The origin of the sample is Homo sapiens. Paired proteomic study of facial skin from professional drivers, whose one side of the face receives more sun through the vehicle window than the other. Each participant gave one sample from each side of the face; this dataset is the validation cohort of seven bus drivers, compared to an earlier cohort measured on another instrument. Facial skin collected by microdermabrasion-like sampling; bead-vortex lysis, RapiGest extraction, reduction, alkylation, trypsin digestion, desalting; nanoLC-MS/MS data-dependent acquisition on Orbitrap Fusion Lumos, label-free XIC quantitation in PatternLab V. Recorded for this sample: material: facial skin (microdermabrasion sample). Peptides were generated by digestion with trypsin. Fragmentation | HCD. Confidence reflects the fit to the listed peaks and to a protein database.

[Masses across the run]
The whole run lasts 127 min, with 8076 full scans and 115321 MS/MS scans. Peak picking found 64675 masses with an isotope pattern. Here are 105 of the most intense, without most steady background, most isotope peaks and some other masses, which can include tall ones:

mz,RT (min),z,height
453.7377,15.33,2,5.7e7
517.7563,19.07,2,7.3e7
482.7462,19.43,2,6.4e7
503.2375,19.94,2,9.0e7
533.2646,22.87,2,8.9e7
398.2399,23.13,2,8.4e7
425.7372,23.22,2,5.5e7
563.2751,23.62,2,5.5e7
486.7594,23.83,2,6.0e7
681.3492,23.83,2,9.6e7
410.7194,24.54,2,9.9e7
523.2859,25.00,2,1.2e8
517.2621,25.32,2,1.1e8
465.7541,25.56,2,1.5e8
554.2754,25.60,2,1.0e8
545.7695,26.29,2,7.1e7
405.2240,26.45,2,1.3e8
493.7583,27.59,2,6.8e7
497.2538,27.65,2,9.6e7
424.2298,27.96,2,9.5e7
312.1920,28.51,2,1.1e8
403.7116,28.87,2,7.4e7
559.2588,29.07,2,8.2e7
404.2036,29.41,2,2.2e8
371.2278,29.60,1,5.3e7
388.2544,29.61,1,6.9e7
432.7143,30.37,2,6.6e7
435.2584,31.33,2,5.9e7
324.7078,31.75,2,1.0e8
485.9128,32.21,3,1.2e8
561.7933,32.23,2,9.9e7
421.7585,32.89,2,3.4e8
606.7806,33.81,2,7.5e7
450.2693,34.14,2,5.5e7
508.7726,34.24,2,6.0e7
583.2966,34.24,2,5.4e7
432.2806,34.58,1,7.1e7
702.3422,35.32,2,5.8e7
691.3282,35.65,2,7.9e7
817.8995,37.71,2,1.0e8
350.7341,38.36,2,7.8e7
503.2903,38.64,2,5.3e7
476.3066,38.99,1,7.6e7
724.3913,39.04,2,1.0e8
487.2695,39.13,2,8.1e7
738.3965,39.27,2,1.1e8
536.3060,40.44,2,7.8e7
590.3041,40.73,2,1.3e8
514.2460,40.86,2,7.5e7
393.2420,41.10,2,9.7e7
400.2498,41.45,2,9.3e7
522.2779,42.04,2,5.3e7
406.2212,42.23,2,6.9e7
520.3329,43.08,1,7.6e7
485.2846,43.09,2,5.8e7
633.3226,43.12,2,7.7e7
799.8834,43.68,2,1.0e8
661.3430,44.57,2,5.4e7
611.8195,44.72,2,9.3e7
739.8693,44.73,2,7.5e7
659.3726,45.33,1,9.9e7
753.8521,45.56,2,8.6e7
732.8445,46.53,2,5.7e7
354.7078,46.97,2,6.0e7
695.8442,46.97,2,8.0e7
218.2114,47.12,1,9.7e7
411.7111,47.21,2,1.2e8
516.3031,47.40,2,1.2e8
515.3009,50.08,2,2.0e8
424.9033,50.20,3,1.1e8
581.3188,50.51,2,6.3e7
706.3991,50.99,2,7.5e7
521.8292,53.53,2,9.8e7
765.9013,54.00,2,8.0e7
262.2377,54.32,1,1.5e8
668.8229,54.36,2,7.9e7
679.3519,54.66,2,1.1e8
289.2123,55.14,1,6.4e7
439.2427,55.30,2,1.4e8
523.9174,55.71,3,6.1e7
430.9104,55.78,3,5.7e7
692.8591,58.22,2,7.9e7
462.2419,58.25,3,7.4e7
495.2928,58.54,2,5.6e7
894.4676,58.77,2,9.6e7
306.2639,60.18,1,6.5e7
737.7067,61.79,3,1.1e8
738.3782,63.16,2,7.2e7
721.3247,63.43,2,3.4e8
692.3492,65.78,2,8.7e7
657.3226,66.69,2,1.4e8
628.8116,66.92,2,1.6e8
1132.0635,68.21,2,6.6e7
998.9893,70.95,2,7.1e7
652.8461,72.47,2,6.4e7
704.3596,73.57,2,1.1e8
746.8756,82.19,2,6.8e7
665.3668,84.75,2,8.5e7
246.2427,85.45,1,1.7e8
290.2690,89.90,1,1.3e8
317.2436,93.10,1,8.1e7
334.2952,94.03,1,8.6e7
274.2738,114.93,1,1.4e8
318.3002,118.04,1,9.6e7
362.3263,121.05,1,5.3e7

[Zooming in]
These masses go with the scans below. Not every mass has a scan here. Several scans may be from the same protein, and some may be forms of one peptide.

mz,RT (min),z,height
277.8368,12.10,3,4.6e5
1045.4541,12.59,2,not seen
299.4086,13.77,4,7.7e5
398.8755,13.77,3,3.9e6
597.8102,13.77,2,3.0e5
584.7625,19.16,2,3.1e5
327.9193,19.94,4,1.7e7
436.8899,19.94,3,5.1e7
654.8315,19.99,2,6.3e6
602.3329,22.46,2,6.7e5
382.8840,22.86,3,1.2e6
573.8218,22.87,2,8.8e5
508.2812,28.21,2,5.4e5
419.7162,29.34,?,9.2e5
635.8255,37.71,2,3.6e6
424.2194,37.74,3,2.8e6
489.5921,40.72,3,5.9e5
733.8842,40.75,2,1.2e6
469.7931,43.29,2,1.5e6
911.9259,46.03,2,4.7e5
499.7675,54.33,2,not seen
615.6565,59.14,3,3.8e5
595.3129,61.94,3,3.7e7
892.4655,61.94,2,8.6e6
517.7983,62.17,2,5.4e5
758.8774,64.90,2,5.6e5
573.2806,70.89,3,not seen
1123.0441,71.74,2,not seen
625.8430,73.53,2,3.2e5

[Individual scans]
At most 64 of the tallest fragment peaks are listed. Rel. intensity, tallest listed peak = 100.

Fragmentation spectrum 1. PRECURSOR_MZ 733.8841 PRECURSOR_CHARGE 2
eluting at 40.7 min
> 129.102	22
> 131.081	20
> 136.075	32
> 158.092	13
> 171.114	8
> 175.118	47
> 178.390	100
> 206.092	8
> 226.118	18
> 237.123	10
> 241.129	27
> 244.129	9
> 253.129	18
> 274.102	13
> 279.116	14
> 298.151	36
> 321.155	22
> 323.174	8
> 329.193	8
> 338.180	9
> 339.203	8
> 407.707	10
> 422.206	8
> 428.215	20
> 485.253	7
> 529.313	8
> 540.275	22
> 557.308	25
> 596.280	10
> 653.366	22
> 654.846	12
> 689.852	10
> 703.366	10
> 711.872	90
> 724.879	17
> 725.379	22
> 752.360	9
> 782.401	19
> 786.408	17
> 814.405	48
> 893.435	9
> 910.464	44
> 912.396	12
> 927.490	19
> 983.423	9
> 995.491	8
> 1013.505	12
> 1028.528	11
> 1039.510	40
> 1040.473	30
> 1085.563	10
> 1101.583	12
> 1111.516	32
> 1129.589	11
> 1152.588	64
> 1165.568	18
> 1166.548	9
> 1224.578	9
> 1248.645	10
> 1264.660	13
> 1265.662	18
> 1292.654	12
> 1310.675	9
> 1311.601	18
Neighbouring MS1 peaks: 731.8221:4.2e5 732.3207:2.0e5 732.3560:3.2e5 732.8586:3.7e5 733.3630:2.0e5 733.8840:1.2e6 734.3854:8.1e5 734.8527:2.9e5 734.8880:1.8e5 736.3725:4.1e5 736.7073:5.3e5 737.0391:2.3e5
Marked peaks: 175.118 = y1; 338.180 = y2; 1039.510 = y8; 529.313 = b5; 786.408 = b7; 1028.528 = b9; 1129.589 = b10; 1292.654 = b11; 158.092 = y1-NH3; 321.155 = y2-NH3; 422.206 = y3-NH3; 1248.645 = y10-H2O; 1101.583 = a10; 1264.660 = a11; 724.879 = parent-H2O^2; 725.379 = parent-NH3^2; 329.193 = internal-RAT; 136.075 = Imm-Y; 1265.662 = a11 13C
What it could be:
  LSRATEQLETYR (99%)

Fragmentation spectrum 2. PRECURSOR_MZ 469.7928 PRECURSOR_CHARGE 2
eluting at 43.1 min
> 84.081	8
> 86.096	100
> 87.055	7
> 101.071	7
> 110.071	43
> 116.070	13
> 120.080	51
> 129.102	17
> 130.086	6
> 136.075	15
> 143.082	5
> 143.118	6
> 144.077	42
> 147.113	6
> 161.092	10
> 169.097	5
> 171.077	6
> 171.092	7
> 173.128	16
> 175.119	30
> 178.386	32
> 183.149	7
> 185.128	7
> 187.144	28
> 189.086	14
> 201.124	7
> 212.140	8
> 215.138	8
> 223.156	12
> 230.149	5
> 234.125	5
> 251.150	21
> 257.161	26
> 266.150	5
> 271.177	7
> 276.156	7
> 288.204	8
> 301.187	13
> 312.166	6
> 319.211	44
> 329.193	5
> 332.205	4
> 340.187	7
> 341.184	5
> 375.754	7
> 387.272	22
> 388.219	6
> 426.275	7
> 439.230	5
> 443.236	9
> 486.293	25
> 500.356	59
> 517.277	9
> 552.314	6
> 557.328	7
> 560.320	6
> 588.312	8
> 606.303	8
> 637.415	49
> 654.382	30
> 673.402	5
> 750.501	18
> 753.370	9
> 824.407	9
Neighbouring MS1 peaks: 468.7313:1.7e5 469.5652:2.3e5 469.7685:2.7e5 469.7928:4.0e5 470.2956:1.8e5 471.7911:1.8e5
Marked peaks: 175.119 = y1; 288.204 = y2; 387.272 = y3; 500.356 = y4; 637.415 = y5; 319.211 = y5^2; 750.501 = y6; 375.754 = y6^2; 426.275 = y7^2; 189.086 = b2; 439.230 = b4; 552.314 = b5; 271.177 = y2-NH3; 171.077 = b2-H2O; 161.092 = a2; 187.144 = internal-TL-CO; 215.138 = internal-TL; 223.156 = internal-LH-CO; 251.150 = internal-LH; 86.096 = Imm-L/I; 110.071 = Imm-H
What it could be:
  STLHLVLR (99%)

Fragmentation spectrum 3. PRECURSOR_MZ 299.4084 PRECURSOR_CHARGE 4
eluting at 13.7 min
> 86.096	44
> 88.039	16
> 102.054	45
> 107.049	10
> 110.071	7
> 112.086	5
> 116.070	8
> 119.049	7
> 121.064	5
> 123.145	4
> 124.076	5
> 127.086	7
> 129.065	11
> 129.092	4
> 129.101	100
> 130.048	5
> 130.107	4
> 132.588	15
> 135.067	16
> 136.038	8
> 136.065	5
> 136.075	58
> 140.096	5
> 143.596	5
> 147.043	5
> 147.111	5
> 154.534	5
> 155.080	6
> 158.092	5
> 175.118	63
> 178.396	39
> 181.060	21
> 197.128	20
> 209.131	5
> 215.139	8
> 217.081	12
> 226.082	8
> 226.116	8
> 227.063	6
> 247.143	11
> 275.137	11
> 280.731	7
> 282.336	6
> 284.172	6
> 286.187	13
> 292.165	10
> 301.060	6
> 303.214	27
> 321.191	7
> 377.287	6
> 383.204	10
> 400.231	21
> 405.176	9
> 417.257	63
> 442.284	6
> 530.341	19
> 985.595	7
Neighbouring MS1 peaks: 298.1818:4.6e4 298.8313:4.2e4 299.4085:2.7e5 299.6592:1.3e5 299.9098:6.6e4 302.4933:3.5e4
Marked peaks: 175.118 = y1; 303.214 = y2; 417.257 = y3; 209.131 = y3^2; 530.341 = y4; 292.165 = b2; 158.092 = y1-NH3; 286.187 = y2-NH3; 143.596 = y2-NH3^2; 400.231 = y3-NH3; 321.191 = y5-H2O^2; 275.137 = b2-NH3; 86.096 = Imm-L/I; 88.039 = Imm-D; 102.054 = Imm-E; 112.086 = Imm-R-NH3; 136.075 = Imm-Y
What it could be:
  KYEDEINKR (99%)

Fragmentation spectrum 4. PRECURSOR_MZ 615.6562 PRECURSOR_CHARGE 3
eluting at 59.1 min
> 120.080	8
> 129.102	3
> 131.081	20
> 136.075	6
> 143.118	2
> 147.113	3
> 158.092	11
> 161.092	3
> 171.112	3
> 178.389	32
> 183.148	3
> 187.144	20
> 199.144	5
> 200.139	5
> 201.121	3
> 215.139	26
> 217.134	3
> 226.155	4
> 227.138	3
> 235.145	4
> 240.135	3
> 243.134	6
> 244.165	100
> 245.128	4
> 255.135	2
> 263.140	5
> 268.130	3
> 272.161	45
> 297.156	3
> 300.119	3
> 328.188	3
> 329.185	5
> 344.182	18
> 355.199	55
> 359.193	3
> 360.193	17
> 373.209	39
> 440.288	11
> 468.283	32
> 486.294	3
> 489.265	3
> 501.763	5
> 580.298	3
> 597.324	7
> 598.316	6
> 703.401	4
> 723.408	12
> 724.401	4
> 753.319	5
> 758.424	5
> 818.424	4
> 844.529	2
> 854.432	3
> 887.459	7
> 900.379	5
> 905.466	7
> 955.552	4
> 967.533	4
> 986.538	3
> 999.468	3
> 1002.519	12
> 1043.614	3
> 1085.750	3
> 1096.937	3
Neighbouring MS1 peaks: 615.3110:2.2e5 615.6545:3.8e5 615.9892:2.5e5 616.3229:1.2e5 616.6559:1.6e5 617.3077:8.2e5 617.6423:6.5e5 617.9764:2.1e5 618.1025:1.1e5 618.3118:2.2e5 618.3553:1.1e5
Marked peaks: 147.113 = y1; 489.265 = y4; 703.401 = y6; 818.424 = y7; 905.466 = y8; 1002.519 = y9; 501.763 = y9^2; 272.161 = b2; 373.209 = b3; 486.294 = b4; 129.102 = y1-H2O; 887.459 = y8-H2O; 355.199 = b3-H2O; 468.283 = b4-H2O; 597.324 = b5-H2O; 131.081 = a1; 244.165 = a2; 187.144 = internal-IT-CO; 215.139 = internal-IT; 243.134 = internal-LE; 300.119 = internal-PSD; 344.182 = internal-TLE
What it could be:
  (cam)-TITLEVEPSDTIENVK (70%)
  something else (30%)

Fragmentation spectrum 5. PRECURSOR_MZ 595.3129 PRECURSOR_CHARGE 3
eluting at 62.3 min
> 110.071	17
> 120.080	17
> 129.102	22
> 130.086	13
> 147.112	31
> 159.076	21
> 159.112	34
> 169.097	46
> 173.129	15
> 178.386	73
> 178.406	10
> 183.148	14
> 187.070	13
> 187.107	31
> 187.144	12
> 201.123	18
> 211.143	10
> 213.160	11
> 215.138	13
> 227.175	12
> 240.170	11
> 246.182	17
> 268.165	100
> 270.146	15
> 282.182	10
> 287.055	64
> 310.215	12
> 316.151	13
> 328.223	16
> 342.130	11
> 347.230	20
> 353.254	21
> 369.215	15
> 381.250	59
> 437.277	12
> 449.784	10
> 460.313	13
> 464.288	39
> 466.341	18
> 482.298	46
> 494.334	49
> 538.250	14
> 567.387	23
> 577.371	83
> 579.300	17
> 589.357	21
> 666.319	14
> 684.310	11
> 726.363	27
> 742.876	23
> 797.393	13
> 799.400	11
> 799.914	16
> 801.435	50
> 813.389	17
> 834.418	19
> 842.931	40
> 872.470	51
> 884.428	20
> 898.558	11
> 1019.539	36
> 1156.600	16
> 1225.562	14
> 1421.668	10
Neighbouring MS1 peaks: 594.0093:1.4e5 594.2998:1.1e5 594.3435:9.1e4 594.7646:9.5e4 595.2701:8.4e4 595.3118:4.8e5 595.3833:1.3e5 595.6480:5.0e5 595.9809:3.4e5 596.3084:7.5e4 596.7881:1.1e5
Marked peaks: 147.112 = y1; 246.182 = y2; 347.230 = y3; 460.313 = y4; 589.357 = y5; 801.435 = y7; 872.470 = y8; 1019.539 = y9; 1156.600 = y10; 742.876 = y13^2; 842.931 = y15^2; 187.107 = b2; 129.102 = y1-H2O; 130.086 = y1-NH3; 834.418 = y15-NH3^2; 169.097 = b2-H2O; 282.182 = b3-H2O; 159.112 = a2; 316.151 = internal-SLD; 342.130 = internal-PDE; 110.071 = Imm-H; 120.080 = Imm-F
What it could be:
  VSLDVNHFAPDELTVK (99%)

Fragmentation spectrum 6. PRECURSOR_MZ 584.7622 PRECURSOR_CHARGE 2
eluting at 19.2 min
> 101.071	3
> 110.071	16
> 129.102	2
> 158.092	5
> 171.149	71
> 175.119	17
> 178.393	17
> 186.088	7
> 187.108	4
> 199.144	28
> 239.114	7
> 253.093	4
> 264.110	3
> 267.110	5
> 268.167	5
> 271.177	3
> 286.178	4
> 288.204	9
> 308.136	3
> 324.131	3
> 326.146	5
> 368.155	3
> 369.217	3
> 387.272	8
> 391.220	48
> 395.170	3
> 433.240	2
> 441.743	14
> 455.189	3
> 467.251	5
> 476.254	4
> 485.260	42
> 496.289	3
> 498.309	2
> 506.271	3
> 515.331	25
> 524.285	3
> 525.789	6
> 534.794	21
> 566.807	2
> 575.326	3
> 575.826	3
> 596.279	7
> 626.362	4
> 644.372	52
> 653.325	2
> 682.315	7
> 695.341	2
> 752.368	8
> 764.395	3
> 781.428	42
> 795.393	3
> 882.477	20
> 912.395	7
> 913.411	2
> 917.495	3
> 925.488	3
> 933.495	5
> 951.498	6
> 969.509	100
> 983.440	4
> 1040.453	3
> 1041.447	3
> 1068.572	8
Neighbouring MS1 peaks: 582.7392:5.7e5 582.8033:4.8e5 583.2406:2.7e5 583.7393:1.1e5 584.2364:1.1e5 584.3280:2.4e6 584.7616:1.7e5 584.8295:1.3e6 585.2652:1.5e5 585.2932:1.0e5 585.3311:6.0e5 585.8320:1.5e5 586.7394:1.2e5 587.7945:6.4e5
Marked peaks: 912.395 = y7; 983.440 = y8; 1040.453 = y9; 186.088 = b2; 129.102 = y1-H2O; 239.114 = b3-H2O; 368.155 = b4-H2O; 101.071 = a1; 158.092 = a2; 110.071 = Imm-H
What it could be:
  QGAEC(cam)PHQNK (90%)

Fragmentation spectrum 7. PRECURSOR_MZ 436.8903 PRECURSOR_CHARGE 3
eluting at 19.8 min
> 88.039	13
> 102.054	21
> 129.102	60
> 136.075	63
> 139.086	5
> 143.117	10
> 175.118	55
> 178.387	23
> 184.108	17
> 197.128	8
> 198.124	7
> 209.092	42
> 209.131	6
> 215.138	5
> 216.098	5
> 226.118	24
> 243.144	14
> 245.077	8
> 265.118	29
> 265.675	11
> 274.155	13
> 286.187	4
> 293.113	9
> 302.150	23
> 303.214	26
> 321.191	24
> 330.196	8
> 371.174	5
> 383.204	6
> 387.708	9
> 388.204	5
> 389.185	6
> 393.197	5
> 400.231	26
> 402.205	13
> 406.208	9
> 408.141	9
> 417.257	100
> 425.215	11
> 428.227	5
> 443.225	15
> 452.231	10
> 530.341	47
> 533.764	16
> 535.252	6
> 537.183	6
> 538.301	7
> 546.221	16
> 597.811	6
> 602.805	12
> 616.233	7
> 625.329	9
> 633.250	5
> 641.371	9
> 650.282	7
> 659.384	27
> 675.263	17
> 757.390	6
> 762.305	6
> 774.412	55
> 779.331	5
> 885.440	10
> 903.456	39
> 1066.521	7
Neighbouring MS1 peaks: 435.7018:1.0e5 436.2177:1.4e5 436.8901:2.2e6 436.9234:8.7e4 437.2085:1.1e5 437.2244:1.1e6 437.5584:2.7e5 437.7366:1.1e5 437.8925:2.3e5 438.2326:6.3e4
Against scan 3, the neutral mass is about 114.04 Da heavier. Recurring here: that scan's y1, y2, y3, y3^2 and y4. Moved by the same mass: that scan's b2 to 406.208 (b3 here).
Marked peaks: 175.118 = y1; 303.214 = y2; 417.257 = y3; 209.131 = y3^2; 530.341 = y4; 265.675 = y4^2; 659.384 = y5; 330.196 = y5^2; 774.412 = y6; 387.708 = y6^2; 903.456 = y7; 452.231 = y7^2; 1066.521 = y8; 533.764 = y8^2; 597.811 = y9^2; 243.144 = b2; 406.208 = b3; 535.252 = b4; 650.282 = b5; 286.187 = y2-NH3; 400.231 = y3-NH3; 641.371 = y5-H2O; 321.191 = y5-H2O^2; 757.390 = y6-NH3; 885.440 = y7-H2O; 443.225 = y7-H2O^2; 226.118 = b2-NH3; 389.185 = b3-NH3; 633.250 = b5-NH3; 245.077 = internal-ED; 265.118 = internal-YE-CO; 293.113 = internal-YE; 408.141 = internal-YED; 537.183 = internal-YEDE; 88.039 = Imm-D; 102.054 = Imm-E; 136.075 = Imm-Y
What it could be:
  NKYEDEINKR (99%)

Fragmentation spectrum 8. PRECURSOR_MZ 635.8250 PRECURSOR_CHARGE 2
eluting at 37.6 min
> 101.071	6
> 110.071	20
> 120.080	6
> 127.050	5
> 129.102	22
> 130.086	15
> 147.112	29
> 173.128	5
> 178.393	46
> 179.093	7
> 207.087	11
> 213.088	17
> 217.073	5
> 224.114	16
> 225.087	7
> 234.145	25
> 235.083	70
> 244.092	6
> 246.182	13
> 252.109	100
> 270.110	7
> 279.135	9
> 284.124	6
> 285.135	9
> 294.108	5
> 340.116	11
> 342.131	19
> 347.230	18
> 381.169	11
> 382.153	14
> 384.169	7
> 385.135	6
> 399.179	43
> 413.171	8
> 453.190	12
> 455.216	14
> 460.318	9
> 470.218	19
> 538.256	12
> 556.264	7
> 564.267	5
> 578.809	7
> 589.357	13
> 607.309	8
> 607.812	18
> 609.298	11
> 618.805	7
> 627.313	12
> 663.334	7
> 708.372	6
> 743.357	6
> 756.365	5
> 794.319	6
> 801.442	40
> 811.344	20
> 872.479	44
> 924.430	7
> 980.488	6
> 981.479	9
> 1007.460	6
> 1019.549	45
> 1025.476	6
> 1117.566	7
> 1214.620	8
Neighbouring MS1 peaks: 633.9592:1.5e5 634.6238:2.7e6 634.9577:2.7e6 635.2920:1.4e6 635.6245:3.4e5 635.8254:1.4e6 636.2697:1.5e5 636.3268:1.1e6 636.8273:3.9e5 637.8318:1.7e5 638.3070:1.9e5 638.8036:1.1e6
Relative to scan 5, the neutral mass is about 513.28 Da lighter. Shared peaks include scan 5's y1, y2, y3, y4, y5, y7, y8 and y9.
Marked peaks: 147.112 = y1; 246.182 = y2; 347.230 = y3; 460.318 = y4; 589.357 = y5; 801.442 = y7; 872.479 = y8; 1019.549 = y9; 578.809 = y10^2; 252.109 = b2; 399.179 = b3; 470.218 = b4; 811.344 = b7; 924.430 = b8; 1025.476 = b9; 129.102 = y1-H2O; 130.086 = y1-NH3; 235.083 = b2-NH3; 381.169 = b3-H2O; 382.153 = b3-NH3; 453.190 = b4-NH3; 794.319 = b7-NH3; 1007.460 = b9-H2O; 224.114 = a2; 627.313 = parent-NH3^2; 213.088 = internal-PD; 284.124 = internal-APD; 285.135 = internal-HF; 342.131 = internal-PDE; 413.171 = internal-APDE; 455.216 = internal-PDEL; 556.264 = internal-PDELT; 110.071 = Imm-H; 120.080 = Imm-F
What it could be:
  NHFAPDELTVK (99%)

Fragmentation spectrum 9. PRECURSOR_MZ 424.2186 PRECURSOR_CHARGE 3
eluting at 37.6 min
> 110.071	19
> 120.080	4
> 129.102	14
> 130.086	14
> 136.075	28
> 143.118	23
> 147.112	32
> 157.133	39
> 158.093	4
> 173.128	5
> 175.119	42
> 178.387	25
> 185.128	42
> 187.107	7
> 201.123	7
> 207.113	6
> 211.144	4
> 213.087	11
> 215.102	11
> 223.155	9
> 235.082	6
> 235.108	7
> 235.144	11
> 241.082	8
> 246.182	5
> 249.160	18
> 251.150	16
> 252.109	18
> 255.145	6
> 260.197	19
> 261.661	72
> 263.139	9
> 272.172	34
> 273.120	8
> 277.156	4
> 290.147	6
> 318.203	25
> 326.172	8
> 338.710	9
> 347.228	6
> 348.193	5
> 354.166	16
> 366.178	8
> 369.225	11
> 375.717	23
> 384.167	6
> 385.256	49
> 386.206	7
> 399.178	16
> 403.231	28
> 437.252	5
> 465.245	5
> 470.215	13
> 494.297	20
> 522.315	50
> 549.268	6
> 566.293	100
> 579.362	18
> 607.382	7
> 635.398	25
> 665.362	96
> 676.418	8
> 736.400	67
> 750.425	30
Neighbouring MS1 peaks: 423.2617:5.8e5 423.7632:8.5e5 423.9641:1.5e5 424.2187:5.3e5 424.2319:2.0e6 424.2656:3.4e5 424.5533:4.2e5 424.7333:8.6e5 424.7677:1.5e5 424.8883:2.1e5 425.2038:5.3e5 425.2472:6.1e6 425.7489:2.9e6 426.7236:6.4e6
Same neutral mass as scan 8, at another charge and at about the same time. Shared peaks include that scan's b2, b3, b4, y1, y2 and y3.
Marked peaks: 147.112 = y1; 246.182 = y2; 347.228 = y3; 386.206 = y10^3; 252.109 = b2; 399.178 = b3; 470.215 = b4; 129.102 = y1-H2O; 130.086 = y1-NH3; 235.082 = b2-NH3; 110.071 = Imm-H; 120.080 = Imm-F
What it could be:
  NHFAPDELTVK (90%)

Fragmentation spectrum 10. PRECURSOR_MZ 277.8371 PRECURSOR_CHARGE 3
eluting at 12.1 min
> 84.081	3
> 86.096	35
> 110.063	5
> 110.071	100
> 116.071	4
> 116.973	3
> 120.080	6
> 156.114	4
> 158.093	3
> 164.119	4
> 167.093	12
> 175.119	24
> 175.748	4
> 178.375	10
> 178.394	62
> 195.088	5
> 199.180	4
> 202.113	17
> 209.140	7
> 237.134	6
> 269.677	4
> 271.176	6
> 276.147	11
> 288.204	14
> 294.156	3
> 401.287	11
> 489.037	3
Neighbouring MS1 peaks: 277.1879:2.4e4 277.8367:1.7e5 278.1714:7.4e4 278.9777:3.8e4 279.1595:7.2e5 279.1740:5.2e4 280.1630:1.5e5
Marked peaks: 175.119 = y1; 288.204 = y2; 401.287 = y3; 269.677 = y4^2; 237.134 = b2; 294.156 = b3; 158.093 = y1-NH3; 271.176 = y2-NH3; 276.147 = b3-H2O; 209.140 = a2; 167.093 = internal-GH-CO; 195.088 = internal-GH; 86.096 = Imm-L/I; 110.071 = Imm-H
What it could be:
  HVGHLLR (98%)

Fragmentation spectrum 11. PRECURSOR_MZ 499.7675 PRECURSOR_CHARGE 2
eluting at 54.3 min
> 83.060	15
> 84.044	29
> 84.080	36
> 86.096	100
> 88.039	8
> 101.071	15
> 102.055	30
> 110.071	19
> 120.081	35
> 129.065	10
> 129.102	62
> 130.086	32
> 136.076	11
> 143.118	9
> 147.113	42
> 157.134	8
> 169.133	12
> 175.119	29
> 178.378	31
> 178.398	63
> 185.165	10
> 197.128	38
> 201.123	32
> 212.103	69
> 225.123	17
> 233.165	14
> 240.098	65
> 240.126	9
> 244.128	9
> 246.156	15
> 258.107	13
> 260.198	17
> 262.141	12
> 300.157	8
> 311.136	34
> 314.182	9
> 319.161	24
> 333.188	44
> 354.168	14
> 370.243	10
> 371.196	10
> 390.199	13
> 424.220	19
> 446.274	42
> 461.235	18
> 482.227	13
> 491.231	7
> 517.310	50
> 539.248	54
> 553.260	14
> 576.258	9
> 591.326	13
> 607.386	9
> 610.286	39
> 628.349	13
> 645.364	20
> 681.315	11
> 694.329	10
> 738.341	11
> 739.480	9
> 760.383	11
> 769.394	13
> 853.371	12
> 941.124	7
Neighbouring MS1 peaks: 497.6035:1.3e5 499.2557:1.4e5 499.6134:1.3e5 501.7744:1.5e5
Marked peaks: 175.119 = y1; 246.156 = y2; 333.188 = y3; 446.274 = y4; 517.310 = y5; 645.364 = y6; 225.123 = b2; 354.168 = b3; 482.227 = b4; 553.260 = b5; 628.349 = y6-NH3; 314.182 = y6-H2O^2; 84.044 = a1; 197.128 = a2; 86.096 = Imm-L/I; 101.071 = Imm-Q; 102.055 = Imm-E
What it could be:
  (pyro)-QLEQALSAR (99%)

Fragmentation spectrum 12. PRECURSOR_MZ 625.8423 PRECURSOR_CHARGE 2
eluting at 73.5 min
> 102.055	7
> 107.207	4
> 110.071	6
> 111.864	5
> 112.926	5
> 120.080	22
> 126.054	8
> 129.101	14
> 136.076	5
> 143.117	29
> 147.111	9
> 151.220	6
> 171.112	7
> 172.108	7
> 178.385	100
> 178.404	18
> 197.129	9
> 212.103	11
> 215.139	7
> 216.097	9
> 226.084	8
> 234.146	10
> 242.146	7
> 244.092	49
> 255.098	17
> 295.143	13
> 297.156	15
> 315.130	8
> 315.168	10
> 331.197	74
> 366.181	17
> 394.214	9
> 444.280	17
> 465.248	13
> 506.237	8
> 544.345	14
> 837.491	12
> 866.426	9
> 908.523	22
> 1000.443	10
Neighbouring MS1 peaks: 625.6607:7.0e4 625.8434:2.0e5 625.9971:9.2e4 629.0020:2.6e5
Marked peaks: 147.111 = y1; 234.146 = y2; 331.197 = y3; 444.280 = y4; 837.491 = y7; 908.523 = y8; 244.092 = b3; 129.101 = y1-H2O; 226.084 = b3-H2O; 216.097 = a3; 366.181 = internal-AFF; 394.214 = internal-FFV; 465.248 = internal-VAFF; 120.080 = Imm-F
What it could be:
  GDAVAFFVLPSK (99%)

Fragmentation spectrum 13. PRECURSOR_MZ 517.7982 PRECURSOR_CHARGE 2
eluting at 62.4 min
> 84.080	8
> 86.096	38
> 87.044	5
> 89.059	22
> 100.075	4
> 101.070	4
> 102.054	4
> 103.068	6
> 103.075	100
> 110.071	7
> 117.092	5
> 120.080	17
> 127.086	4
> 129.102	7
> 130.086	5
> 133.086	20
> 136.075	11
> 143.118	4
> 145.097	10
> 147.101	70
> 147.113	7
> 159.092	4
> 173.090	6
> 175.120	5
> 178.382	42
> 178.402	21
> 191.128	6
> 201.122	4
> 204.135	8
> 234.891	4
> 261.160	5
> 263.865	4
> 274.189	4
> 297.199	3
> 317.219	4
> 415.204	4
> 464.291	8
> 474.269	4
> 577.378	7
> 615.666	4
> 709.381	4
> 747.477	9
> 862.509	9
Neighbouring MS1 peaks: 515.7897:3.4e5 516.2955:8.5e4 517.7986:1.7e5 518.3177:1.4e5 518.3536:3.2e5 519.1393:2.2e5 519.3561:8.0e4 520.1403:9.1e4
Marked peaks: 147.113 = y1; 204.135 = y2; 317.219 = y3; 464.291 = y4; 577.378 = y5; 747.477 = y7; 862.509 = y8; 173.090 = b2; 129.102 = y1-H2O; 130.086 = y1-NH3; 145.097 = a2; 84.080 = Imm-K-NH3; 86.096 = Imm-L/I; 120.080 = Imm-F
What it could be:
  ATDGILFLGK (99%)

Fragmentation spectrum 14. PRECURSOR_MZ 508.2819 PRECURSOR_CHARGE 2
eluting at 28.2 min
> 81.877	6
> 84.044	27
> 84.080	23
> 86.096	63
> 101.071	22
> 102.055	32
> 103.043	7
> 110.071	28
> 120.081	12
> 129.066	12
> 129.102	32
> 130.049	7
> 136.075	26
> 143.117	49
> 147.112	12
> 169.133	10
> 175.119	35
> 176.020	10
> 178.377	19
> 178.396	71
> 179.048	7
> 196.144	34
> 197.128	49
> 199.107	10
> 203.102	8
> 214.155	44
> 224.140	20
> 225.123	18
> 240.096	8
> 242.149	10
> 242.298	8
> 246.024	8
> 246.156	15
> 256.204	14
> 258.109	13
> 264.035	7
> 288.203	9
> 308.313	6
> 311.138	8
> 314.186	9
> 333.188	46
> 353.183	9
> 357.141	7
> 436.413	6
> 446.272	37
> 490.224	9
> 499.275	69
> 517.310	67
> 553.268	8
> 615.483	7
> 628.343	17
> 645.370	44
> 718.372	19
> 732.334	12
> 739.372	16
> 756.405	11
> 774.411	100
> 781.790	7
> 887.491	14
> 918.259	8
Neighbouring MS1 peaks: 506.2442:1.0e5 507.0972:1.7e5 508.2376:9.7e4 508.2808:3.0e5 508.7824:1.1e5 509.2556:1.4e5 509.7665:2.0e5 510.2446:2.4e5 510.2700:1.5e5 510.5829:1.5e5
Compared with scan 11, the neutral mass is about 17.03 Da heavier. Shared peaks include scan 11's y1, y2, y3, y4, y5 and y6. Shifted by that mass: that scan's b2 to 242.149.
Marked peaks: 175.119 = y1; 246.156 = y2; 333.188 = y3; 446.272 = y4; 517.310 = y5; 645.370 = y6; 774.411 = y7; 887.491 = y8; 242.149 = b2; 628.343 = y6-NH3; 314.186 = y6-H2O^2; 756.405 = y7-H2O; 224.140 = b2-H2O; 225.123 = b2-NH3; 353.183 = b3-H2O; 101.071 = a1; 214.155 = a2; 499.275 = parent-H2O^2; 240.096 = internal-EQ-H2O; 258.109 = internal-EQ; 84.044 = Imm-E-H2O; 86.096 = Imm-L/I; 102.055 = Imm-E
What it could be:
  QLEQALSAR (99%)

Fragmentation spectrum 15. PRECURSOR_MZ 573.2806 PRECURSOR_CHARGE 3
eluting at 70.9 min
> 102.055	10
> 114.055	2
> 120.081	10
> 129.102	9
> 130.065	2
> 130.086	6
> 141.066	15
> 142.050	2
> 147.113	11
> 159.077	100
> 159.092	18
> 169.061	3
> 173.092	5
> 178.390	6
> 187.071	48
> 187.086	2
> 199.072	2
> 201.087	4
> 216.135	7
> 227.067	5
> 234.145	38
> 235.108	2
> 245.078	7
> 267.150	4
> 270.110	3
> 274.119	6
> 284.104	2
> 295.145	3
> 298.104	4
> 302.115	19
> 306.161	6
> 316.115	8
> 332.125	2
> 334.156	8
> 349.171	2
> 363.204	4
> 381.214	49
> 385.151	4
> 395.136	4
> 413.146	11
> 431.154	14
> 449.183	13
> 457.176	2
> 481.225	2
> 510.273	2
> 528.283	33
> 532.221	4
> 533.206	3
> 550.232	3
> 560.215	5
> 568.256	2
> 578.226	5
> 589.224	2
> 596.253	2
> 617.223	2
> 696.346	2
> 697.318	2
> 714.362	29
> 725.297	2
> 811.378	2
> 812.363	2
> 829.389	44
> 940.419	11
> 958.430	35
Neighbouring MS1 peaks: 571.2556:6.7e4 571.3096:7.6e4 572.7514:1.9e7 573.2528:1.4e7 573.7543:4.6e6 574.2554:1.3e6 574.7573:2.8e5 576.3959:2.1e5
Marked peaks: 147.113 = y1; 234.145 = y2; 267.150 = y5^2; 216.135 = b2; 697.318 = b6; 349.171 = b6^2; 811.378 = b7; 940.419 = b8; 129.102 = y1-H2O; 130.086 = y1-NH3; 102.055 = Imm-E
What it could be:
  SKHSEQNELMADISK as its M+1 isotope (30%)
  SKHSQQDELMADISK as its M+1 isotope (30%)
  something else (40%)

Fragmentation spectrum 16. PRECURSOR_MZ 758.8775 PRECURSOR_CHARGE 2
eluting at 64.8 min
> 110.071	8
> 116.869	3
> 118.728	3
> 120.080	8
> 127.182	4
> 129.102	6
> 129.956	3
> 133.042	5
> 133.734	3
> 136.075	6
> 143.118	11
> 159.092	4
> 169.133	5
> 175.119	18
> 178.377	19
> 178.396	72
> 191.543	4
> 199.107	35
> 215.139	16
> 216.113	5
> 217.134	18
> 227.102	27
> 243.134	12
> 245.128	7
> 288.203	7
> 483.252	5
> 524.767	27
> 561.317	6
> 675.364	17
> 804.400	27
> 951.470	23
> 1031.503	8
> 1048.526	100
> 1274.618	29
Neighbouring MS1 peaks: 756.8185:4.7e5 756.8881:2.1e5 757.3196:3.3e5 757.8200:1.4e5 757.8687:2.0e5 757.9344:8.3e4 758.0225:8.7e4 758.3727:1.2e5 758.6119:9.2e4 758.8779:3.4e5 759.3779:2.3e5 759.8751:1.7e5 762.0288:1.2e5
Marked peaks: 175.119 = y1; 288.203 = y2; 561.317 = y4; 675.364 = y5; 804.400 = y6; 951.470 = y7; 1048.526 = y8; 524.767 = y8^2; 1274.618 = y10; 243.134 = b2; 1031.503 = y8-NH3; 215.139 = a2; 199.107 = internal-EP-CO; 217.134 = internal-PF-CO; 227.102 = internal-EP; 245.128 = internal-PF; 120.080 = Imm-F; 133.042 = Imm-C(cam)
What it could be:
  IEPEPFENC(cam)LLR (99%)

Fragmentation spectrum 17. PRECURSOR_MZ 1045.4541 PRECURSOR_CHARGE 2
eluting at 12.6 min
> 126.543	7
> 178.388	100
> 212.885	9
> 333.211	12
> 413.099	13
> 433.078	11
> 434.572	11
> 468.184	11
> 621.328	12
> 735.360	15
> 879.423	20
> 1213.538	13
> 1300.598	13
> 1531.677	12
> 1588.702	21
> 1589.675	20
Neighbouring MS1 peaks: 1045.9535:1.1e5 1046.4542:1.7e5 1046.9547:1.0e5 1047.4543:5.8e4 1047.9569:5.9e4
Marked peaks: 333.211 = y3; 621.328 = y7; 735.360 = y9; 879.423 = y11; 1213.538 = y15; 1300.598 = y16; 1531.677 = y19; 1588.702 = y20
What it could be:
  SGGGSRGGSSSGGGYGSGGGGSSSVK (90%)

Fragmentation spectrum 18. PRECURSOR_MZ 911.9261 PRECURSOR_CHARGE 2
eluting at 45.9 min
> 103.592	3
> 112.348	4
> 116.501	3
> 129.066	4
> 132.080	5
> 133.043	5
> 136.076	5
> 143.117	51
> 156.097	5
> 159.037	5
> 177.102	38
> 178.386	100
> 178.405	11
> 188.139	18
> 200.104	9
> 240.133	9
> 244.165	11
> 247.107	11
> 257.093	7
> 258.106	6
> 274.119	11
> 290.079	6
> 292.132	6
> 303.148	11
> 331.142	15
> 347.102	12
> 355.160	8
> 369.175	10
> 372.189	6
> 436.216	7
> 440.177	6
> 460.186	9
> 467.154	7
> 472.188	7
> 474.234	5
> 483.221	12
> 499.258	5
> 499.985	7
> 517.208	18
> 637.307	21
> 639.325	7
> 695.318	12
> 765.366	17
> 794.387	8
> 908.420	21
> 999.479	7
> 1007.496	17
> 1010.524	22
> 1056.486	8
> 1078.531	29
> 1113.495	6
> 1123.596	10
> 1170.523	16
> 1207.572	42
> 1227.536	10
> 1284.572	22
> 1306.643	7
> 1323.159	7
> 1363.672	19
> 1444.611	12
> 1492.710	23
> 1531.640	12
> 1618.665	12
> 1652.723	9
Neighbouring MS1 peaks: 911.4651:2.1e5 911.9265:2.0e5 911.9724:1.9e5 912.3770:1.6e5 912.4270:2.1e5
Marked peaks: 436.216 = y4; 695.318 = y6; 794.387 = y7; 908.420 = y8; 1007.496 = y9; 1078.531 = y10; 1207.572 = y11; 1306.643 = y12; 1363.672 = y13; 1492.710 = y14; 1652.723 = y15; 331.142 = b2; 460.186 = b3; 517.208 = b4; 143.117 = a1; 303.148 = a2; 347.102 = internal-C(cam)EG; 133.043 = Imm-C(cam)
What it could be:
  (cam)-LC(cam)EGVEAVNVC(cam)VSSSR (85%)
  something else (15%)

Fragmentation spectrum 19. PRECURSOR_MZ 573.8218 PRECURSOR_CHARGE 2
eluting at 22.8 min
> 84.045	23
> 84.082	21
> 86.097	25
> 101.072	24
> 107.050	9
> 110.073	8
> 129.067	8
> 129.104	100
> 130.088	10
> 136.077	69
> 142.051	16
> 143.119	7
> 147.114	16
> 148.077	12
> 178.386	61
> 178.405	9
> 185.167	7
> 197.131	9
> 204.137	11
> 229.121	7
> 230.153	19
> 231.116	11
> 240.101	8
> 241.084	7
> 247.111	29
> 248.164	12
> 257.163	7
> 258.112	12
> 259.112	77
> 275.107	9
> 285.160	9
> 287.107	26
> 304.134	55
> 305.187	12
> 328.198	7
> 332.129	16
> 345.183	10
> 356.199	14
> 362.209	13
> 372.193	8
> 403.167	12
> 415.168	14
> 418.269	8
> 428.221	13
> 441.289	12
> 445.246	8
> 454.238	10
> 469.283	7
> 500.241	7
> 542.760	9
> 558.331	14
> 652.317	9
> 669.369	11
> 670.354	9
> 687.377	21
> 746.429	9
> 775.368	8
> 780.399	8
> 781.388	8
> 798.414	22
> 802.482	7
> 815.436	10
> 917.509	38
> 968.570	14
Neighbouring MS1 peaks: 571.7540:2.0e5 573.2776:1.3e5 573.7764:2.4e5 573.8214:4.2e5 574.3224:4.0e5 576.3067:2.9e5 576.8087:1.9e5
Marked peaks: 147.114 = y1; 204.137 = y2; 305.187 = y3; 418.269 = y4; 802.482 = y8; 917.509 = y9; 230.153 = b2; 345.183 = b3; 129.104 = y1-H2O; 130.088 = y1-NH3; 84.045 = Imm-E-H2O; 84.082 = Imm-K-NH3; 86.097 = Imm-L/I
What it could be:
  TKDGVVEITGK (90%)

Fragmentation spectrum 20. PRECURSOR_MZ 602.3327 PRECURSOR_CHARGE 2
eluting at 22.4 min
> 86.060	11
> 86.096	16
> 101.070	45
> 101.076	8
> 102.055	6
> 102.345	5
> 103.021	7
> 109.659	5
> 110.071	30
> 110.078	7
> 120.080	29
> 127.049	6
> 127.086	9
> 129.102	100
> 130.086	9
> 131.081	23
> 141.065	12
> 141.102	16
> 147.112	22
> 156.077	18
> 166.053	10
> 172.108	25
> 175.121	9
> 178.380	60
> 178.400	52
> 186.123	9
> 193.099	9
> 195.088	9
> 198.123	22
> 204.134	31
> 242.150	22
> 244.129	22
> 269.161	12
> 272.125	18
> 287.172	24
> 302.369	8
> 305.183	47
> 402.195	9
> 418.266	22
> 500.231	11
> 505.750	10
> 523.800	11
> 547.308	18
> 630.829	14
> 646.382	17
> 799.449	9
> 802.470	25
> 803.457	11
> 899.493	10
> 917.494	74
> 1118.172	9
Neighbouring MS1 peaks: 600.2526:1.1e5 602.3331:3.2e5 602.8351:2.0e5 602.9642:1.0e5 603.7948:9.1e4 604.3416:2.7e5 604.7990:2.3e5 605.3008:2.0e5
Compared with scan 19, this peptide measures about 57.02 Da heavier. The peaks in common include scan 19's y1, y2, y3, y4, y8 and y9. Shifted by that mass: scan 19's b2 to 287.172, b3 to 402.195.
Marked peaks: 147.112 = y1; 204.134 = y2; 305.183 = y3; 418.266 = y4; 547.308 = y5; 646.382 = y6; 802.470 = y8; 917.494 = y9; 287.172 = b2; 402.195 = b3; 899.493 = b8; 129.102 = y1-H2O; 130.086 = y1-NH3; 186.123 = y2-H2O; 269.161 = b2-H2O; 131.081 = a1; 272.125 = internal-DGV; 86.096 = Imm-L/I; 102.055 = Imm-E
What it could be:
  (cam)-TKDGVVEITGK (70%)
  TK(cam)DGVVEITGK (5%)
  something else (25%)

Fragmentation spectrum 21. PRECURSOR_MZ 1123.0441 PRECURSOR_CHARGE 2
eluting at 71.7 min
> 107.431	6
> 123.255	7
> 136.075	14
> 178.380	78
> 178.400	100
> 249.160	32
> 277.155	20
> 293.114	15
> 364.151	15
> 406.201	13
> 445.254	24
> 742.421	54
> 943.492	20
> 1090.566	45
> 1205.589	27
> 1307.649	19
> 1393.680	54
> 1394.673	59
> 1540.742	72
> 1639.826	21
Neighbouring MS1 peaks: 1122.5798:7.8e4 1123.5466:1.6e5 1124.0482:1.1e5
Marked peaks: 445.254 = y4; 742.421 = y7; 943.492 = y9; 1090.566 = y10; 1205.589 = y11; 1393.680 = y13; 1540.742 = y14; 1639.826 = y15; 277.155 = b2; 406.201 = b3; 249.160 = a2; 293.114 = internal-YE; 364.151 = internal-YEA; 136.075 = Imm-Y; 1394.673 = y13 13C
What it could be:
  LYEAEVFSTDFSNPSIAQAR (99%)

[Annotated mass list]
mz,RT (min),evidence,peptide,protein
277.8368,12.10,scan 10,HVGHLLR,GSS
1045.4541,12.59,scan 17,SGGGSRGGSSSGGGYGSGGGGSSSVK,KRT2 (or a close relative)
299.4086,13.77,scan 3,KYEDEINKR,KRT1 (or a close relative)
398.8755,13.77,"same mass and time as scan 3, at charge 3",KYEDEINKR,KRT1 (or a close relative)
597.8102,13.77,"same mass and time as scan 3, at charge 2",KYEDEINKR,KRT1 (or a close relative)
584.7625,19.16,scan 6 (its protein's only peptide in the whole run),QGAEC(cam)PHQNK,CEP192 (rests on one peptide)
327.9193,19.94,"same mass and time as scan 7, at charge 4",NKYEDEINKR,KRT1 (or a close relative)
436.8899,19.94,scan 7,NKYEDEINKR,KRT1 (or a close relative)
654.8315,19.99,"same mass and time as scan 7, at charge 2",NKYEDEINKR,KRT1 (or a close relative)
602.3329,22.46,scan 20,(cam)-TKDGVVEITGK (uncertain),"HSPB1, if the peptide is right"
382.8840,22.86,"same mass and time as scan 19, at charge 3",TKDGVVEITGK,HSPB1
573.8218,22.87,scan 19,TKDGVVEITGK,HSPB1
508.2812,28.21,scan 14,QLEQALSAR,SERPINA9
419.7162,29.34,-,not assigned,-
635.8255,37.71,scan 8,NHFAPDELTVK,HSPB1
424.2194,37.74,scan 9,NHFAPDELTVK,HSPB1
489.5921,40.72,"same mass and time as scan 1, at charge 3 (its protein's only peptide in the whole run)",LSRATEQLETYR,CTAGE15 (or a close relative) (rests on one peptide)
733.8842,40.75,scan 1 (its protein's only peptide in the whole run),LSRATEQLETYR,CTAGE15 (or a close relative) (rests on one peptide)
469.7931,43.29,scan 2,STLHLVLR,UBA52 (or a close relative)
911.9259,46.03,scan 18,(cam)-LC(cam)EGVEAVNVC(cam)VSSSR,KRT83 (or a close relative)
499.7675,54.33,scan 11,(pyro)-QLEQALSAR,SERPINA9
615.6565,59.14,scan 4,(cam)-TITLEVEPSDTIENVK (uncertain),"UBA52 (or a close relative), if the peptide is right"
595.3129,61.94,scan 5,VSLDVNHFAPDELTVK,HSPB1
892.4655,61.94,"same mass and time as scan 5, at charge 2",VSLDVNHFAPDELTVK,HSPB1
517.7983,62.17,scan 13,ATDGILFLGK,SERPINA9
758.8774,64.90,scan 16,IEPEPFENC(cam)LLR,GSS
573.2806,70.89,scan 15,SKHSEQNELMADISK as its M+1 isotope (only a guess),-
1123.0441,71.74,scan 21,LYEAEVFSTDFSNPSIAQAR,SERPINA9
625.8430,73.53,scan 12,GDAVAFFVLPSK,SERPINA9

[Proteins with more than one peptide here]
- Scans 3 and 7: 2 peptides of Keratin, type II cytoskeletal 1 (KRT1, P04264). These scans cover residues 268-277 of its 644 residues. Each could also come from a close relative.
- Scans 5, 8, 9 and 19: 3 peptides of Heat shock protein beta-1 (HSPB1, P04792). These scans cover residues 97-123 of its 205 residues. Scan 20 may belong here too.
- Scans 10 and 16: 2 peptides of Glutathione synthetase (GSS, P48637). These scans cover residues 401-412 and 444-450 of its 474 residues.
- Scans 11, 12, 13, 14 and 21: 4 peptides of Serpin A9 (SERPINA9, Q86WD7). These scans cover residues 155-174, 265-276, 281-289 and 401-410 of its 417 residues.